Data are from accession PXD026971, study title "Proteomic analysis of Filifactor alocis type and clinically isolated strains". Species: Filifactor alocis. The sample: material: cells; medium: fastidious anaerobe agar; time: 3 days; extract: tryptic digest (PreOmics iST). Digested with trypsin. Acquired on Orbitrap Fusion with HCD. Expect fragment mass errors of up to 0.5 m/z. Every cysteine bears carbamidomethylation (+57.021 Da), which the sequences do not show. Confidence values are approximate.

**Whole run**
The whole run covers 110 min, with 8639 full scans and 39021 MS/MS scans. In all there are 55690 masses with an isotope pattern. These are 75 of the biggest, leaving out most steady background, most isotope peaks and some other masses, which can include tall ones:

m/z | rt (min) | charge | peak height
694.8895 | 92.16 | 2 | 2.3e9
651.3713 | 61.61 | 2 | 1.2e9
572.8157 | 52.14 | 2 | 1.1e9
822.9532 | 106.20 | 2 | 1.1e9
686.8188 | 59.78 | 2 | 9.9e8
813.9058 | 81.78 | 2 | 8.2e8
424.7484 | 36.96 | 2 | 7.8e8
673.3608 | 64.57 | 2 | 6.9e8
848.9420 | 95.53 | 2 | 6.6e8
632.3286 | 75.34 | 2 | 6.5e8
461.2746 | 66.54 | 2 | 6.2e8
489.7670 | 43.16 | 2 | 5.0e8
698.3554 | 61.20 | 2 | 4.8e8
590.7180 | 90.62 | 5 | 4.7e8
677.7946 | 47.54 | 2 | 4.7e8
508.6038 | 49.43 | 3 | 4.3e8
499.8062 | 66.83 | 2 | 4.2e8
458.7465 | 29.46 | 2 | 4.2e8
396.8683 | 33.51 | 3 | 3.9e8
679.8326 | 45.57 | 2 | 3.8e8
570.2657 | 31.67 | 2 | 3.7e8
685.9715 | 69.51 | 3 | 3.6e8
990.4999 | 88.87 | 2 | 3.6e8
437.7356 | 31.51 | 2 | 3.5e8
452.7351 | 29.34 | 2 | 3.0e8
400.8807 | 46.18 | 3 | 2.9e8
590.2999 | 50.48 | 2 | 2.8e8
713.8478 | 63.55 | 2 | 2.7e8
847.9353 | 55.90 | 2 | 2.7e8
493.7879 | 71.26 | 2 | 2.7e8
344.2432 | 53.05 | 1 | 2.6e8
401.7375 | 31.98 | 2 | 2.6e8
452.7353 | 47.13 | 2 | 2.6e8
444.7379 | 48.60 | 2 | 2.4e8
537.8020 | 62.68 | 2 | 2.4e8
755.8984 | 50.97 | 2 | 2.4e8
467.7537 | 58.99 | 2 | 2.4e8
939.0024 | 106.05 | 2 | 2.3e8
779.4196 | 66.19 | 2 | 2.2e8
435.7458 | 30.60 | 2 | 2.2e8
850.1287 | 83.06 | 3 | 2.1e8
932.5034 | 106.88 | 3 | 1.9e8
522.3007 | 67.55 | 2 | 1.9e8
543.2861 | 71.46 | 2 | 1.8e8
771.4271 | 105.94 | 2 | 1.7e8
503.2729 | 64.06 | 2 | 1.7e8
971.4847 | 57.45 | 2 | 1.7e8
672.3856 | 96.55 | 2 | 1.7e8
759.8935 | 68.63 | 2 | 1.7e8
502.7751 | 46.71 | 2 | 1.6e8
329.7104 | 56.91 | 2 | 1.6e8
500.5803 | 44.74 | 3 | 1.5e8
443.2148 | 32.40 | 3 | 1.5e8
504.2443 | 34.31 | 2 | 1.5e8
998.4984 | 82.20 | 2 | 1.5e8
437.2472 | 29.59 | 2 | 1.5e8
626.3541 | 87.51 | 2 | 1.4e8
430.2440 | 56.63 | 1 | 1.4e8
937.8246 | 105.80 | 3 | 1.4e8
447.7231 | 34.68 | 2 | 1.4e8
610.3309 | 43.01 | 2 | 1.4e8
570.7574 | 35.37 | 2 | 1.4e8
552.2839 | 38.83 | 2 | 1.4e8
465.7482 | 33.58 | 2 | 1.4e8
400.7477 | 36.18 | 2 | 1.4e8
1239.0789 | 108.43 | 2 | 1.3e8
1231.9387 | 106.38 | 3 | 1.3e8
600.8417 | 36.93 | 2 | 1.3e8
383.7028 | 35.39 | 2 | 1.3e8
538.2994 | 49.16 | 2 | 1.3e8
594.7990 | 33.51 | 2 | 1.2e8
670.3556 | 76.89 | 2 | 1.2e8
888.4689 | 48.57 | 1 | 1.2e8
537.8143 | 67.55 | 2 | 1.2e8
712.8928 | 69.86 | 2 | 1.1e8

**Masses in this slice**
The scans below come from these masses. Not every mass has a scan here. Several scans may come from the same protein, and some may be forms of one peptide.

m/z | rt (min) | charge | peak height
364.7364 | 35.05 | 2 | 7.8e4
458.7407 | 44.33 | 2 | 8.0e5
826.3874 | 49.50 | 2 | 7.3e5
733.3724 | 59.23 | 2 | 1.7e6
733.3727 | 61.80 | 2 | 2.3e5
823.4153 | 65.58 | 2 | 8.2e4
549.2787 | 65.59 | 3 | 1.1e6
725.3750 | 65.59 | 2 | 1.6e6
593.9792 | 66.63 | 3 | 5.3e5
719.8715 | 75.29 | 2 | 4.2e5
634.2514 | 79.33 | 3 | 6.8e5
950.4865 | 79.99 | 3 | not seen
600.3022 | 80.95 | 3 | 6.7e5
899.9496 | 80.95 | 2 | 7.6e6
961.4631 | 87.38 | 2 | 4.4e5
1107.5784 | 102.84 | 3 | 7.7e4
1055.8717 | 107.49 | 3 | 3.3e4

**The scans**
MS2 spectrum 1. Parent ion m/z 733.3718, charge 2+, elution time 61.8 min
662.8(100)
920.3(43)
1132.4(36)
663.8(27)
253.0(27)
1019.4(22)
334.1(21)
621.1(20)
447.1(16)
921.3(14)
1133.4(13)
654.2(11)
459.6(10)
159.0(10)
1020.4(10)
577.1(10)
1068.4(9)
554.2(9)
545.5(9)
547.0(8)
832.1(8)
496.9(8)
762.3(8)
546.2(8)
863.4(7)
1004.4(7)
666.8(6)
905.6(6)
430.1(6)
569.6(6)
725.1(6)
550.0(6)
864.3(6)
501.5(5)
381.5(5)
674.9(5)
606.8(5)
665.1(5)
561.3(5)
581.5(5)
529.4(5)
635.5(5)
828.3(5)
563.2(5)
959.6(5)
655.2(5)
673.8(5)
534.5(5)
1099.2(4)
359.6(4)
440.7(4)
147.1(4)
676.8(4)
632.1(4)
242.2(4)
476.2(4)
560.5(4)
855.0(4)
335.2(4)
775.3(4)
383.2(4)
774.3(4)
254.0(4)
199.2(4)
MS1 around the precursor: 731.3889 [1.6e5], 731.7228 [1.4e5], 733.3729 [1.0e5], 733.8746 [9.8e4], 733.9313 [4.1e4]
Best candidate: WM(ox)LVGAQTSETVK
Probability: 0.98
Fragment matches: {"y(1)": 147.1, "b(2)": 334.1, "b(3)": 447.1, "y(4)": 476.2, "y(5)": 563.2, "y(7)-NH3": 775.3, "y(8)": 863.4, "y(9)": 920.3, "y(9) iso1": 921.3, "y(10)": 1019.4, "y(10) iso1": 1020.4, "y(11)": 1132.4, "y(11) iso1": 1133.4}

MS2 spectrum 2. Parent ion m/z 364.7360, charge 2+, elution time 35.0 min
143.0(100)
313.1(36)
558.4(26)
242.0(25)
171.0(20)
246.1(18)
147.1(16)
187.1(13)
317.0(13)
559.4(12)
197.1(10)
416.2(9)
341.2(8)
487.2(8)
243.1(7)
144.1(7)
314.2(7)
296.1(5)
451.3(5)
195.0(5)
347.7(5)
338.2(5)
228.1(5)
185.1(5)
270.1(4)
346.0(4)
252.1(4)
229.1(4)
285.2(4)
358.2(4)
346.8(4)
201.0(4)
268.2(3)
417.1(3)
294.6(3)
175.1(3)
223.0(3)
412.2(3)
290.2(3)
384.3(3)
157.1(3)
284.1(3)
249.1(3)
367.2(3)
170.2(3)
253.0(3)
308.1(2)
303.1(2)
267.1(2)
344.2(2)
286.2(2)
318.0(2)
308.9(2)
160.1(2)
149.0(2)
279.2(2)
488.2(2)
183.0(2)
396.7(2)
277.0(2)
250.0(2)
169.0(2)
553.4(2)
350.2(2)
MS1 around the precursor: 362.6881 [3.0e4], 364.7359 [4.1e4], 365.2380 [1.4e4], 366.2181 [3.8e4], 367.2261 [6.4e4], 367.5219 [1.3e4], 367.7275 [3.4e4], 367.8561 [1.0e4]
Best candidate: GIAAVAVK
Probability: 0.99
Fragment matches: {"a(2)": 143.0, "y(1)": 147.1, "b(2)": 171.0, "b(3)": 242.0, "y(2)": 246.1, "b(4)": 313.1, "y(3)": 317.0, "b(5)": 412.2, "y(4)": 416.2, "y(4) iso1": 417.1, "y(5)": 487.2, "y(5) iso1": 488.2, "y(6)": 558.4, "y(6) iso1": 559.4}

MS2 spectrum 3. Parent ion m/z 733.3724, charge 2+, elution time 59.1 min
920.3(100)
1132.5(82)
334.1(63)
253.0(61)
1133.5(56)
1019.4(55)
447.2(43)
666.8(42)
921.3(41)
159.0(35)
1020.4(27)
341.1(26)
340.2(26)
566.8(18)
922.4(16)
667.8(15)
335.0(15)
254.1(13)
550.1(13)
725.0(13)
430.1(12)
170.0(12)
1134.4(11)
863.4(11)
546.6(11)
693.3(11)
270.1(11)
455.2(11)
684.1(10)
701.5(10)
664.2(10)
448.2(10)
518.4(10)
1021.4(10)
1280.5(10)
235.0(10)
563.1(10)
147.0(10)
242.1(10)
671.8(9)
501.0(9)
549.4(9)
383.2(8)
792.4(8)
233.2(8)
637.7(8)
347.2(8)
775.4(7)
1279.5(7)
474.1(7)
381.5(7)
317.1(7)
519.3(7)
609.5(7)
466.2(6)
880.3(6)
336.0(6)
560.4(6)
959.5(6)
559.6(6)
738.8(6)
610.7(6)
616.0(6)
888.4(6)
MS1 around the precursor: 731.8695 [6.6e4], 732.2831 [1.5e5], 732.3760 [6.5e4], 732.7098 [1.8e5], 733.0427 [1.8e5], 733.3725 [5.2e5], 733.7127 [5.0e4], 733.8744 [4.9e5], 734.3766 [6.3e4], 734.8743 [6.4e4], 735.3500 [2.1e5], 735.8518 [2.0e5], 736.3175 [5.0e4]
The same precursor as scan 1, but 3 min earlier. Shared peaks include scan 1's b(2), b(3), y(1), y(5), y(8), y(9), y(10) and y(11).
Best candidate: WM(ox)LVGAQTSETVK
Probability: 0.99
Fragment matches: {"y(1)": 147.0, "b(2)-NH3": 317.1, "b(2)": 334.1, "y(3)": 347.2, "b(3)": 447.2, "b(3) iso1": 448.2, "y(5)": 563.1, "y(11)^2": 566.8, "y(6)": 664.2, "y(7)-NH3": 775.4, "y(7)": 792.4, "y(8)": 863.4, "y(9)": 920.3, "y(9) iso1": 921.3, "y(10)": 1019.4, "y(10) iso1": 1020.4, "y(11)": 1132.5, "y(11) iso1": 1133.5, "y(12)": 1279.5}

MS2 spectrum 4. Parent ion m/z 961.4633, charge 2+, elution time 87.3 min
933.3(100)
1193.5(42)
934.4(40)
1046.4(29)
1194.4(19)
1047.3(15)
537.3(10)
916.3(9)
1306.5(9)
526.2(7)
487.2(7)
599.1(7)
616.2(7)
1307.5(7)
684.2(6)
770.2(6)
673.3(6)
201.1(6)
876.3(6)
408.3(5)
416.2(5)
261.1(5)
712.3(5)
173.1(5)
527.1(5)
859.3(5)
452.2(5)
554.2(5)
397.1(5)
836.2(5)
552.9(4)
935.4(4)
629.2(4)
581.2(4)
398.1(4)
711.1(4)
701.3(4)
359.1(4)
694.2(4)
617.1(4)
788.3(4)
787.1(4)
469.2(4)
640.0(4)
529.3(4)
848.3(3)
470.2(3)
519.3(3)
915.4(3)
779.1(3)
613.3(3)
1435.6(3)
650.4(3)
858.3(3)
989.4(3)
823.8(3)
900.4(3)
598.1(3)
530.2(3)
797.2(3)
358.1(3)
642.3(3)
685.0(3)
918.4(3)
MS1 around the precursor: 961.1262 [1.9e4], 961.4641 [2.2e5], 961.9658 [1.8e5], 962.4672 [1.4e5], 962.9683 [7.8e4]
Best candidate: AEGNDEIFLPGEIEFNK
Probability: 0.99
Fragment matches: {"a(2)": 173.1, "b(2)": 201.1, "y(2)": 261.1, "y(3)": 408.3, "b(5)-H2O": 469.2, "b(5)": 487.2, "y(4)-H2O": 519.3, "y(4)": 537.3, "b(6)-H2O": 598.1, "b(6)-NH3": 599.1, "b(6)": 616.2, "y(5)": 650.4, "a(7)": 701.3, "b(7)-NH3": 712.3, "y(7)": 836.2, "a(8)": 848.3, "b(8)-H2O": 858.3, "b(8)-NH3": 859.3, "b(8)": 876.3, "y(8)-H2O": 915.4, "y(8)-NH3": 916.3, "y(8)": 933.3, "y(8) iso1": 934.4, "b(9)": 989.4, "y(9)": 1046.4, "y(9) iso1": 1047.3, "y(10)": 1193.5, "y(10) iso1": 1194.4, "y(11)": 1306.5, "y(11) iso1": 1307.5}

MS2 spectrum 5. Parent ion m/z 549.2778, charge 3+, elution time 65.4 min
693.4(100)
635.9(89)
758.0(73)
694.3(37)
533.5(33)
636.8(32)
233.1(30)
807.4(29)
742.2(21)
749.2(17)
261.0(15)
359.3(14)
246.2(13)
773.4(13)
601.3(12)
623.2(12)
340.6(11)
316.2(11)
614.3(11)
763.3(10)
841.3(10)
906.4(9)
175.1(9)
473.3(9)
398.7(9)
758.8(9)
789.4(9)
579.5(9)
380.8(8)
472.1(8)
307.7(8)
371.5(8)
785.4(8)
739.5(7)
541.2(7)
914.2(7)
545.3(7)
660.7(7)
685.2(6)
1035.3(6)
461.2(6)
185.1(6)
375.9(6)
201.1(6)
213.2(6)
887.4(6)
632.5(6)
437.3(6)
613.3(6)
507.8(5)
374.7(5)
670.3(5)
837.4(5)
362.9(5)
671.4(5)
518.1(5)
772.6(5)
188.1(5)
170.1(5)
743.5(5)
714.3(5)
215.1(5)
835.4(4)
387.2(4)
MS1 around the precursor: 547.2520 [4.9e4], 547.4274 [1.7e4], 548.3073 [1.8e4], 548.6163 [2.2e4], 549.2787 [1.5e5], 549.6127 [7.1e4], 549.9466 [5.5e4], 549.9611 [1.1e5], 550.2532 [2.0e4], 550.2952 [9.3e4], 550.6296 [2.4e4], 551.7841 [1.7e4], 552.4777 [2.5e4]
Best candidate: MEDIRVEGDELLAR
Probability: 0.99
Fragment matches: {"y(1)": 175.1, "a(2)": 233.1, "y(2)": 246.2, "b(2)": 261.0, "y(3)": 359.3, "y(7)^2": 387.2, "b(7)^2": 437.3, "a(4)": 461.2, "b(4)-NH3 or y(4)": 472.1, "y(10)^2": 579.5, "y(5)": 601.3, "y(11)^2": 635.9, "y(12)^2": 693.4, "y(13)^2": 758.0, "y(7)": 773.4}

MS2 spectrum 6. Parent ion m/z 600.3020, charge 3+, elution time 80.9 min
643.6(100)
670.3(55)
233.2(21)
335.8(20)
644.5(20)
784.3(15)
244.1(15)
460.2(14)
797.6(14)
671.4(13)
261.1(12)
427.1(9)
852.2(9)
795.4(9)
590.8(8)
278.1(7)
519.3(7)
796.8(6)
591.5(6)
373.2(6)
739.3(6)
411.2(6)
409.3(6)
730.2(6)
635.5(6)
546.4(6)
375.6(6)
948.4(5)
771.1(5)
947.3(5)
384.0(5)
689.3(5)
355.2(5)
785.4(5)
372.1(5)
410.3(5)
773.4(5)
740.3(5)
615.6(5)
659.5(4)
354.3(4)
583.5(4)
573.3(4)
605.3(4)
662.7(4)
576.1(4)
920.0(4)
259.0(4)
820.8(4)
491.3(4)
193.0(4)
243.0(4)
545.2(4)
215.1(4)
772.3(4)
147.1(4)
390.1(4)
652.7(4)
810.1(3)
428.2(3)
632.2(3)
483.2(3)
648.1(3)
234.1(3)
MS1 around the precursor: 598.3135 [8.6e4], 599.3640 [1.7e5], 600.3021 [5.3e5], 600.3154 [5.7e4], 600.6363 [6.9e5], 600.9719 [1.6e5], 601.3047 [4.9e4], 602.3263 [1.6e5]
Best candidate: FIEEIGYYNPISEPK
Probability: 0.99
Fragment matches: {"y(1)": 147.1, "a(2)": 233.2, "y(2)": 244.1, "b(2)": 261.1, "y(6)^2": 335.8, "y(3)": 373.2, "b(3)": 390.1, "b(7)^2": 427.1, "y(4)": 460.2, "b(4)": 519.3, "y(5)": 573.3, "y(6)": 670.3, "y(6) iso1": 671.4, "b(6)": 689.3, "y(7)": 784.3, "y(7) iso1": 785.4}

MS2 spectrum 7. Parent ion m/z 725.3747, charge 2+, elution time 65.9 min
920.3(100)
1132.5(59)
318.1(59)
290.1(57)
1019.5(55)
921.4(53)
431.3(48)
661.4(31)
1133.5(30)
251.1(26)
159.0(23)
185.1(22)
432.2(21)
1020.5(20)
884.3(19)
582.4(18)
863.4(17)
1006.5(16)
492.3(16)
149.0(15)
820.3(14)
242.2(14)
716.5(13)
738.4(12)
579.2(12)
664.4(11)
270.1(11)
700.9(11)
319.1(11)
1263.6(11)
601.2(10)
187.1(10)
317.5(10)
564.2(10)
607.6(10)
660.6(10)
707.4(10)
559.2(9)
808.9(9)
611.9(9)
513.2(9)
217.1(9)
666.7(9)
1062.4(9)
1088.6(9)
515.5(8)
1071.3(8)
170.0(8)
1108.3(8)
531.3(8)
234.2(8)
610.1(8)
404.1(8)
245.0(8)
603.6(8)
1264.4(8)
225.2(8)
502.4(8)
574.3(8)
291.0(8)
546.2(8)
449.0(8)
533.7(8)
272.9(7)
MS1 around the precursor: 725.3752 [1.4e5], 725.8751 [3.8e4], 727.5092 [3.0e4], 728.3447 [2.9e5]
Relative to scan 1, this peptide measures about 15.99 Da lighter. Shared peaks include scan 1's y(8), y(9), y(10) and y(11). Moved by the same mass: scan 1's b(2) to 318.1, b(3) to 431.3.
Best candidate: WMLVGAQTSETVK
Probability: 0.99
Fragment matches: {"a(2)": 290.1, "b(2)": 318.1, "b(3)": 431.3, "a(4)": 502.4, "y(5)-NH3": 546.2, "a(5)": 559.2, "y(6)": 664.4, "p-H2O^2": 716.5, "y(8)": 863.4, "y(9)": 920.3, "y(9) iso1": 921.4, "y(10)": 1019.5, "y(10) iso1": 1020.5, "y(11)": 1132.5, "y(11) iso1": 1133.5, "y(12)": 1263.6}

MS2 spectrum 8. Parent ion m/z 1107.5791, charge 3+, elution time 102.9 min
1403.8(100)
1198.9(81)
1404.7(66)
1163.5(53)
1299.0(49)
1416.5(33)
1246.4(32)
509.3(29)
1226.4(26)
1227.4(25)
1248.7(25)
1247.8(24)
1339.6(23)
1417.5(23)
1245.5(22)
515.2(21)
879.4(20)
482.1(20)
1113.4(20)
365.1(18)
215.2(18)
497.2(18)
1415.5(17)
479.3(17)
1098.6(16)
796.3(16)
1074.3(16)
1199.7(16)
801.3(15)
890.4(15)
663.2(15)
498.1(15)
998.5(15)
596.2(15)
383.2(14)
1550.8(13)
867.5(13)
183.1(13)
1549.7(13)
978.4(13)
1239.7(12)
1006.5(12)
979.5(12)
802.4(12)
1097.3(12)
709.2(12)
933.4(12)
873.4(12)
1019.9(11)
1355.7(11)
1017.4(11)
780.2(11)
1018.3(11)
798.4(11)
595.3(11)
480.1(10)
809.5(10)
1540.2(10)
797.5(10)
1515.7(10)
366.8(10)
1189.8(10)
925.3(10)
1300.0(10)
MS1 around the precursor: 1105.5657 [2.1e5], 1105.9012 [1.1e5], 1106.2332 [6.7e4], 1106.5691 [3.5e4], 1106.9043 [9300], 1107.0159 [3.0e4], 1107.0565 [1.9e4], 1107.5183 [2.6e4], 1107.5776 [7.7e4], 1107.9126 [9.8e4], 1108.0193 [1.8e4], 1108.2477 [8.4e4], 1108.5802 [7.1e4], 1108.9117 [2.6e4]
Best candidate: EIGTNPITVAIPANHENPIILDMASSIAAYGK
Probability: 0.98
Fragment matches: {"b(4)-H2O": 383.2, "b(5)-H2O": 497.2, "y(5)": 509.3, "b(5)": 515.2, "y(7)": 709.2, "y(8)": 796.3, "y(8) iso1": 797.5, "y(9)": 867.5, "b(9)": 925.3, "b(10)-H2O": 978.4, "y(10)": 998.5, "y(11)": 1113.4, "y(22)^2": 1163.5, "y(23)^2": 1198.9, "y(12)": 1226.4, "y(12) iso1": 1227.4, "y(25)^2": 1299.0, "y(13)": 1339.6, "y(26)^2": 1355.7, "y(27)^2": 1403.8, "y(30)^2": 1540.2, "y(15)": 1549.7}

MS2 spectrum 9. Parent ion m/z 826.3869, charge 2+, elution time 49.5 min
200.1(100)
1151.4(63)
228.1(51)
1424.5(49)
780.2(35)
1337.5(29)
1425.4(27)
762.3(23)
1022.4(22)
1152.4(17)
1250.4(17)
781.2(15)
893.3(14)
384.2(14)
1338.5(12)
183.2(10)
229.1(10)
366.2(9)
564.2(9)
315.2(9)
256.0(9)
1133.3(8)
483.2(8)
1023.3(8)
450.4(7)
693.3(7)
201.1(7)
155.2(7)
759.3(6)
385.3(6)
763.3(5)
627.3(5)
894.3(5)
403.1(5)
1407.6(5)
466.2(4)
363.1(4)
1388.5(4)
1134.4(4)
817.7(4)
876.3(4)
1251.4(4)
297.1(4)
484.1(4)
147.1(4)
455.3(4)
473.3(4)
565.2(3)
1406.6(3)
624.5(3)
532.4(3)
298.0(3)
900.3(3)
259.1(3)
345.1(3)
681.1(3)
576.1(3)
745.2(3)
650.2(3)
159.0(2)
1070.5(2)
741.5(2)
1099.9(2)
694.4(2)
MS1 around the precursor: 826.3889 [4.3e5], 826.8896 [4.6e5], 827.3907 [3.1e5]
Best candidate: NISSVEELSENSSEK
Probability: 0.99
Fragment matches: {"y(1)": 147.1, "a(2)": 200.1, "b(2)": 228.1, "b(3)-H2O": 297.1, "b(3)": 315.2, "y(3)-H2O": 345.1, "y(3)": 363.1, "b(4)-H2O": 384.2, "a(5)": 473.3, "b(5)-H2O": 483.2, "y(5)": 564.2, "y(5) iso1": 565.2, "y(10)^2": 576.1, "y(6)": 693.3, "y(6) iso1": 694.4, "b(7)": 759.3, "y(7)-H2O": 762.3, "y(7)": 780.2, "y(7) iso1": 781.2, "y(8)-NH3": 876.3, "y(8)": 893.3, "y(8) iso1": 894.3, "y(9)": 1022.4, "y(9) iso1": 1023.3, "b(10)-H2O": 1070.5, "y(10)-H2O": 1133.3, "y(10)": 1151.4, "y(10) iso1": 1152.4, "y(11)": 1250.4, "y(11) iso1": 1251.4, "y(12)": 1337.5, "y(12) iso1": 1338.5, "y(13)-H2O": 1406.6, "y(13)-NH3": 1407.6, "y(13)": 1424.5, "y(13) iso1": 1425.4}

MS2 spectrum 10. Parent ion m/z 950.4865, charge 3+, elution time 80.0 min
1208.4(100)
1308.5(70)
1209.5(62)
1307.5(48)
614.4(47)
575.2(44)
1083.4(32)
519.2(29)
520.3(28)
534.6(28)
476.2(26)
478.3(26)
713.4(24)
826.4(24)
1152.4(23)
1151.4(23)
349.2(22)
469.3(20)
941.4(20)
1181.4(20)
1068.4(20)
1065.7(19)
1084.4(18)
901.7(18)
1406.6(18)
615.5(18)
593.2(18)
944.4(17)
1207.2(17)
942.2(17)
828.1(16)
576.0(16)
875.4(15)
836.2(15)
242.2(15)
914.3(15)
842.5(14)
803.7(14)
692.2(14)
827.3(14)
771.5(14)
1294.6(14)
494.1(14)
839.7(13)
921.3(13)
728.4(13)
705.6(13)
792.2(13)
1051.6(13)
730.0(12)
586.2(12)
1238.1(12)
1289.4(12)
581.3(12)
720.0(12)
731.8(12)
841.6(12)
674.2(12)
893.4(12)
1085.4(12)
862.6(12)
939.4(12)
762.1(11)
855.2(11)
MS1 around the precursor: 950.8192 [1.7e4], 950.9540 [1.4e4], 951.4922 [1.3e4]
Best candidate: IM(ox)NNHTNNILLDGDNASGLIVGPEALK
Probability: 0.98
Fragment matches: {"y(2)-H2O": 242.2, "b(8)^2": 478.3, "b(9)^2": 534.6, "y(6)": 614.4, "y(6) iso1": 615.5, "y(14)^2": 692.2, "b(12)^2": 705.6, "y(7)": 713.4, "y(8)": 826.4, "y(8) iso1": 827.3, "y(9)": 939.4, "y(11)-H2O": 1065.7, "b(9)": 1068.4, "y(11)": 1083.4, "y(11) iso1": 1084.4, "b(10) or y(23)^2": 1181.4, "y(24)^2": 1238.1, "b(11)": 1294.6}

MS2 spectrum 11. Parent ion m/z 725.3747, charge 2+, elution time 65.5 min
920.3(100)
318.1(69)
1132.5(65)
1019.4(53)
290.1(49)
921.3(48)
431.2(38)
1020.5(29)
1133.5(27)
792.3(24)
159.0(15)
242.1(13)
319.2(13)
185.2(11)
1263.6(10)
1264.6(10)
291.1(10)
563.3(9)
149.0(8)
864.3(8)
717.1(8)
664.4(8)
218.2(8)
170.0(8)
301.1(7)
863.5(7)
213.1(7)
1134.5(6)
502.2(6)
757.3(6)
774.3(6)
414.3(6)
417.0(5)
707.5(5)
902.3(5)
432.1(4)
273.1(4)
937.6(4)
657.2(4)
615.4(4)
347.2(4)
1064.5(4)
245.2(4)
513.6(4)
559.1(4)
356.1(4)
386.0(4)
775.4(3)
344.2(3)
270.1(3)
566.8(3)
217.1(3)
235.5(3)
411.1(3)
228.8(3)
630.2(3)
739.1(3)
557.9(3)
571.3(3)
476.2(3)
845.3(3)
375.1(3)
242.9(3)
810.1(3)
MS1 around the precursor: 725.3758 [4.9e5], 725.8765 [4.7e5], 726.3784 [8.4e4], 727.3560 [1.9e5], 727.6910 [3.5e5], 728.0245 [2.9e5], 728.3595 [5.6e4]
The same precursor as scan 7 and at about the same time. The peaks in common include scan 7's b(2), b(3), y(6), y(8), y(9), y(10), y(11) and y(12).
Best candidate: WMLVGAQTSETVK
Probability: 0.99
Fragment matches: {"a(2)": 290.1, "b(2)": 318.1, "y(3)": 347.2, "b(3)": 431.2, "b(3) iso1": 432.1, "y(4)": 476.2, "a(4)": 502.2, "a(5)": 559.1, "y(5)": 563.3, "y(11)^2": 566.8, "y(6)": 664.4, "y(7)-H2O": 774.3, "y(7)": 792.3, "y(8)-H2O": 845.3, "y(8)": 863.5, "y(9)-H2O": 902.3, "y(9)": 920.3, "y(9) iso1": 921.3, "y(10)": 1019.4, "y(10) iso1": 1020.5, "y(11)": 1132.5, "y(11) iso1": 1133.5, "y(12)": 1263.6, "y(12) iso1": 1264.6}

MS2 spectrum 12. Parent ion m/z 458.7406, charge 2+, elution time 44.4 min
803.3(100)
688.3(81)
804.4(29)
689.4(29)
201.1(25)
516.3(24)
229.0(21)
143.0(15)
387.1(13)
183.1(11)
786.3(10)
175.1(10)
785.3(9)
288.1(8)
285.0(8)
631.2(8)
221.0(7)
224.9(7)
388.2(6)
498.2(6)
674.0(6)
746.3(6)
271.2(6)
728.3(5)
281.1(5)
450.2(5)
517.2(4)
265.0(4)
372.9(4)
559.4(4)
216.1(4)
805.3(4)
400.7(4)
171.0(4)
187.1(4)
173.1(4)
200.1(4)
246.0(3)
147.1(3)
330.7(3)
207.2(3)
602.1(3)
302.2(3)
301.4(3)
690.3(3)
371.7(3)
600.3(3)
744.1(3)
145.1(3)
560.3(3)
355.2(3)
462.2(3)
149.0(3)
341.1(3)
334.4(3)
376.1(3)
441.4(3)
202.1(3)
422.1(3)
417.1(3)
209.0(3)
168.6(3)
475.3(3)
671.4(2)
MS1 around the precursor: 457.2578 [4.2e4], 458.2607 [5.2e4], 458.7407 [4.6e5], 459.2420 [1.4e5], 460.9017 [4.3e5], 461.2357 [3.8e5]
Best candidate: IDGDEVLR
Probability: 0.99
Fragment matches: {"y(1)": 175.1, "a(2)": 201.1, "b(2)": 229.0, "y(2)": 288.1, "y(3)": 387.1, "y(4)-H2O": 498.2, "y(4)": 516.3, "y(4) iso1": 517.2, "y(5)": 631.2, "y(6)": 688.3, "y(6) iso1": 689.4, "y(7)-H2O": 785.3, "y(7)-NH3": 786.3, "y(7)": 803.3, "y(7) iso1": 804.4}

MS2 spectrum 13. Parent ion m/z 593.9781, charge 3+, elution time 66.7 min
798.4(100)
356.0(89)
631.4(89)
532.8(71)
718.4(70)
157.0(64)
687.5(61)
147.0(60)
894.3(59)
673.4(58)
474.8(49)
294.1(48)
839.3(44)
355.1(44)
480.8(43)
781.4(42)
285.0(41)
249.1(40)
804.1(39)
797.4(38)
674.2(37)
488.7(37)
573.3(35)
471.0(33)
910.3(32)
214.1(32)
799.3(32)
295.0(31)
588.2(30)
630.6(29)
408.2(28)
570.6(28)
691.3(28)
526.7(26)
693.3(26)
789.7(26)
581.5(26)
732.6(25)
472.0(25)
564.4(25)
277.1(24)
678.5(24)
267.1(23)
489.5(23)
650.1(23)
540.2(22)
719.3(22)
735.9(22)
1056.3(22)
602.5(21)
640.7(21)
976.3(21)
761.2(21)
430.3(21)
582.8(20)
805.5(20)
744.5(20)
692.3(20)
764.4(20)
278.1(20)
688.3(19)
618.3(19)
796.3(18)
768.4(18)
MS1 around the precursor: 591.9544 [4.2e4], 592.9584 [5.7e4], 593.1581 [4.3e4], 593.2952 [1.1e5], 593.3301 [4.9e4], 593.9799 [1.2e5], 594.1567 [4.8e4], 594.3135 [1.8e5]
Best candidate: ALCHEIDHLNGILFK
Probability: 0.99
Fragment matches: {"y(1)": 147.0, "a(2)": 157.0, "y(2)-NH3": 277.1, "y(2)": 294.1, "b(8)^2": 488.7, "y(13)^3": 532.8, "y(14)^3": 570.6, "p-H2O^3": 588.2, "b(10)^2": 602.5, "b(11)^2": 630.6, "y(11)^2": 650.1, "y(6)-H2O": 673.4, "b(12)-H2O^2": 678.5, "b(12)^2": 687.5, "y(6)": 691.3, "y(12)^2": 718.4, "y(13)^2": 798.4, "b(7)": 839.3, "b(8)": 976.3, "y(9)": 1056.3}

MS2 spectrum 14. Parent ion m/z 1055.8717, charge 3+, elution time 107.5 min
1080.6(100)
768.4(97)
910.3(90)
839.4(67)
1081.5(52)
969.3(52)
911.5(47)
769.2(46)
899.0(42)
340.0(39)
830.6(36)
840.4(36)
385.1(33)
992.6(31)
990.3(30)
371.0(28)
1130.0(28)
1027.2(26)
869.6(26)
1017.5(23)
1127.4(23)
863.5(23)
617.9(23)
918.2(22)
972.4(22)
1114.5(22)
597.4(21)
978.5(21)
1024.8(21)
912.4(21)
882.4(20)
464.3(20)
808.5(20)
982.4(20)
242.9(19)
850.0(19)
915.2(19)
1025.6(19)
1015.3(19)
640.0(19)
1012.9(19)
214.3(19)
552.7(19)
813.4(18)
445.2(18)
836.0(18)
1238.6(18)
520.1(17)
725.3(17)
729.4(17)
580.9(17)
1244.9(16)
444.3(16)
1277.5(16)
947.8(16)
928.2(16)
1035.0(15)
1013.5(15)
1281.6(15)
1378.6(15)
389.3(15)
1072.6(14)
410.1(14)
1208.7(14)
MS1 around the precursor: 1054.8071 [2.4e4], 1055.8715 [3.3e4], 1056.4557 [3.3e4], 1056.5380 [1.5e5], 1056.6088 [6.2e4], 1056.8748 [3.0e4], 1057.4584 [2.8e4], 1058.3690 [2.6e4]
Best candidate: IEQLIGDMIDTMYQYDGVGLAAPQVGVLR
Probability: 0.90
Fragment matches: {"b(2) or b(4)^2": 242.9, "b(3)": 371.0, "b(7)^2 or y(7)^2": 385.1, "y(4)": 444.3, "b(5)": 597.4, "y(7)": 768.4, "y(8)": 839.4, "y(8) iso1": 840.4, "b(15)-H2O^2": 899.0, "y(9)": 910.3, "y(9) iso1": 911.5, "y(18)^2": 969.3, "b(9)": 1013.5, "y(11)": 1080.6, "y(11) iso1": 1081.5}

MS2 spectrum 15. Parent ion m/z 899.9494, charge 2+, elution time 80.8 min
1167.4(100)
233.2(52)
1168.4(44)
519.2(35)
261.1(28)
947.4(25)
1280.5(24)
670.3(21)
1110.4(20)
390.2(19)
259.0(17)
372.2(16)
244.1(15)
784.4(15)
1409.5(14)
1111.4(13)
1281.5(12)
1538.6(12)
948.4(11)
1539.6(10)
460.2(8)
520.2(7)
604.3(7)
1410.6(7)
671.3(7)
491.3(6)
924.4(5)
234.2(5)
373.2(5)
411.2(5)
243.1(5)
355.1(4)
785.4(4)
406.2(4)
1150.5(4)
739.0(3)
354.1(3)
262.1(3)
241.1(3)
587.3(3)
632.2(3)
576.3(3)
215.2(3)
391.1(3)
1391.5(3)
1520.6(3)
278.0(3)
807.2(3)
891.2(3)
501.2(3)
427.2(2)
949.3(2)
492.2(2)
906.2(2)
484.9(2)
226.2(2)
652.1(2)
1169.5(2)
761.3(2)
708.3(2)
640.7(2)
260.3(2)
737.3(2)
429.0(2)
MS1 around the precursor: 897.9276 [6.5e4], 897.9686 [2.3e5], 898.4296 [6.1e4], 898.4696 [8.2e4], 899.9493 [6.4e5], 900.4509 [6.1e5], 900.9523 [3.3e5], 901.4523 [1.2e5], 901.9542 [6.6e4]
Same neutral mass as scan 6, in a different charge state and at about the same time. Recurring here: that scan's b(2), b(3), b(4), y(2), y(4), y(6) and y(7).
Best candidate: FIEEIGYYNPISEPK
Probability: 0.99
Fragment matches: {"a(2)": 233.2, "b(2)-H2O": 243.1, "y(2)": 244.1, "b(2)": 261.1, "y(3)-H2O": 355.1, "b(3)-H2O": 372.2, "b(3)": 390.2, "b(3) iso1": 391.1, "y(4)": 460.2, "a(4)": 491.3, "b(4)-H2O": 501.2, "b(4)": 519.2, "b(4) iso1": 520.2, "a(5)": 604.3, "b(5)": 632.2, "y(6)": 670.3, "y(7)": 784.4, "y(7) iso1": 785.4, "y(8)": 947.4, "y(8) iso1": 948.4, "y(9)": 1110.4, "y(10)-NH3": 1150.5, "y(10)": 1167.4, "y(10) iso1": 1168.4, "y(11)": 1280.5, "y(11) iso1": 1281.5, "y(12)-H2O": 1391.5, "y(12) or b(12)-NH3": 1409.5, "y(13)-H2O": 1520.6, "y(13) or b(13)-NH3": 1538.6}

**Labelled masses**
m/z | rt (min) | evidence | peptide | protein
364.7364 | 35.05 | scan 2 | GIAAVAVK | mdh
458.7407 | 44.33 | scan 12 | IDGDEVLR | def
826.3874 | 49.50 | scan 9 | NISSVEELSENSSEK | mdh
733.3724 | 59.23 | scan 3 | WM(ox)LVGAQTSETVK | rpsP
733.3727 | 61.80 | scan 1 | WM(ox)LVGAQTSETVK | rpsP
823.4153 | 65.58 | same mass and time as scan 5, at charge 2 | MEDIRVEGDELLAR | def
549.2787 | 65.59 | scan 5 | MEDIRVEGDELLAR | def
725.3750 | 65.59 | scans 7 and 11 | WMLVGAQTSETVK | rpsP
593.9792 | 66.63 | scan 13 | ALCHEIDHLNGILFK | def
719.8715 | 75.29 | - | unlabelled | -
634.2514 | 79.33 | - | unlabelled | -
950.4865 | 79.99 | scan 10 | IM(ox)NNHTNNILLDGDNASGLIVGPEALK | mdh
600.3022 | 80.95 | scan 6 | FIEEIGYYNPISEPK | rpsP
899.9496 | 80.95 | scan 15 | FIEEIGYYNPISEPK | rpsP
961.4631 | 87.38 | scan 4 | AEGNDEIFLPGEIEFNK | mdh
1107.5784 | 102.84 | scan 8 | EIGTNPITVAIPANHENPIILDMASSIAAYGK | mdh
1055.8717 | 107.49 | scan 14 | IEQLIGDMIDTMYQYDGVGLAAPQVGVLR | def

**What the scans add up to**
- Scans 1, 3, 6, 7, 11 and 15: 2 peptides of Small ribosomal subunit protein bS16 (rpsP, D6GQ40). These scans cover residues 32-46 and 58-70 of its 92 residues.
- Scans 2, 4, 8, 9 and 10: 5 peptides of Malate/L-sulfolactate dehydrogenase (mdh, D6GQH2). These scans cover residues 69-95, 105-112, 153-184, 249-263 and 299-315 of its 359 residues.
- Scans 5, 12, 13 and 14: 4 peptides of Peptide deformylase (def, D6GQM8). These scans cover residues 8-15, 28-56 and 113-141 of its 147 residues.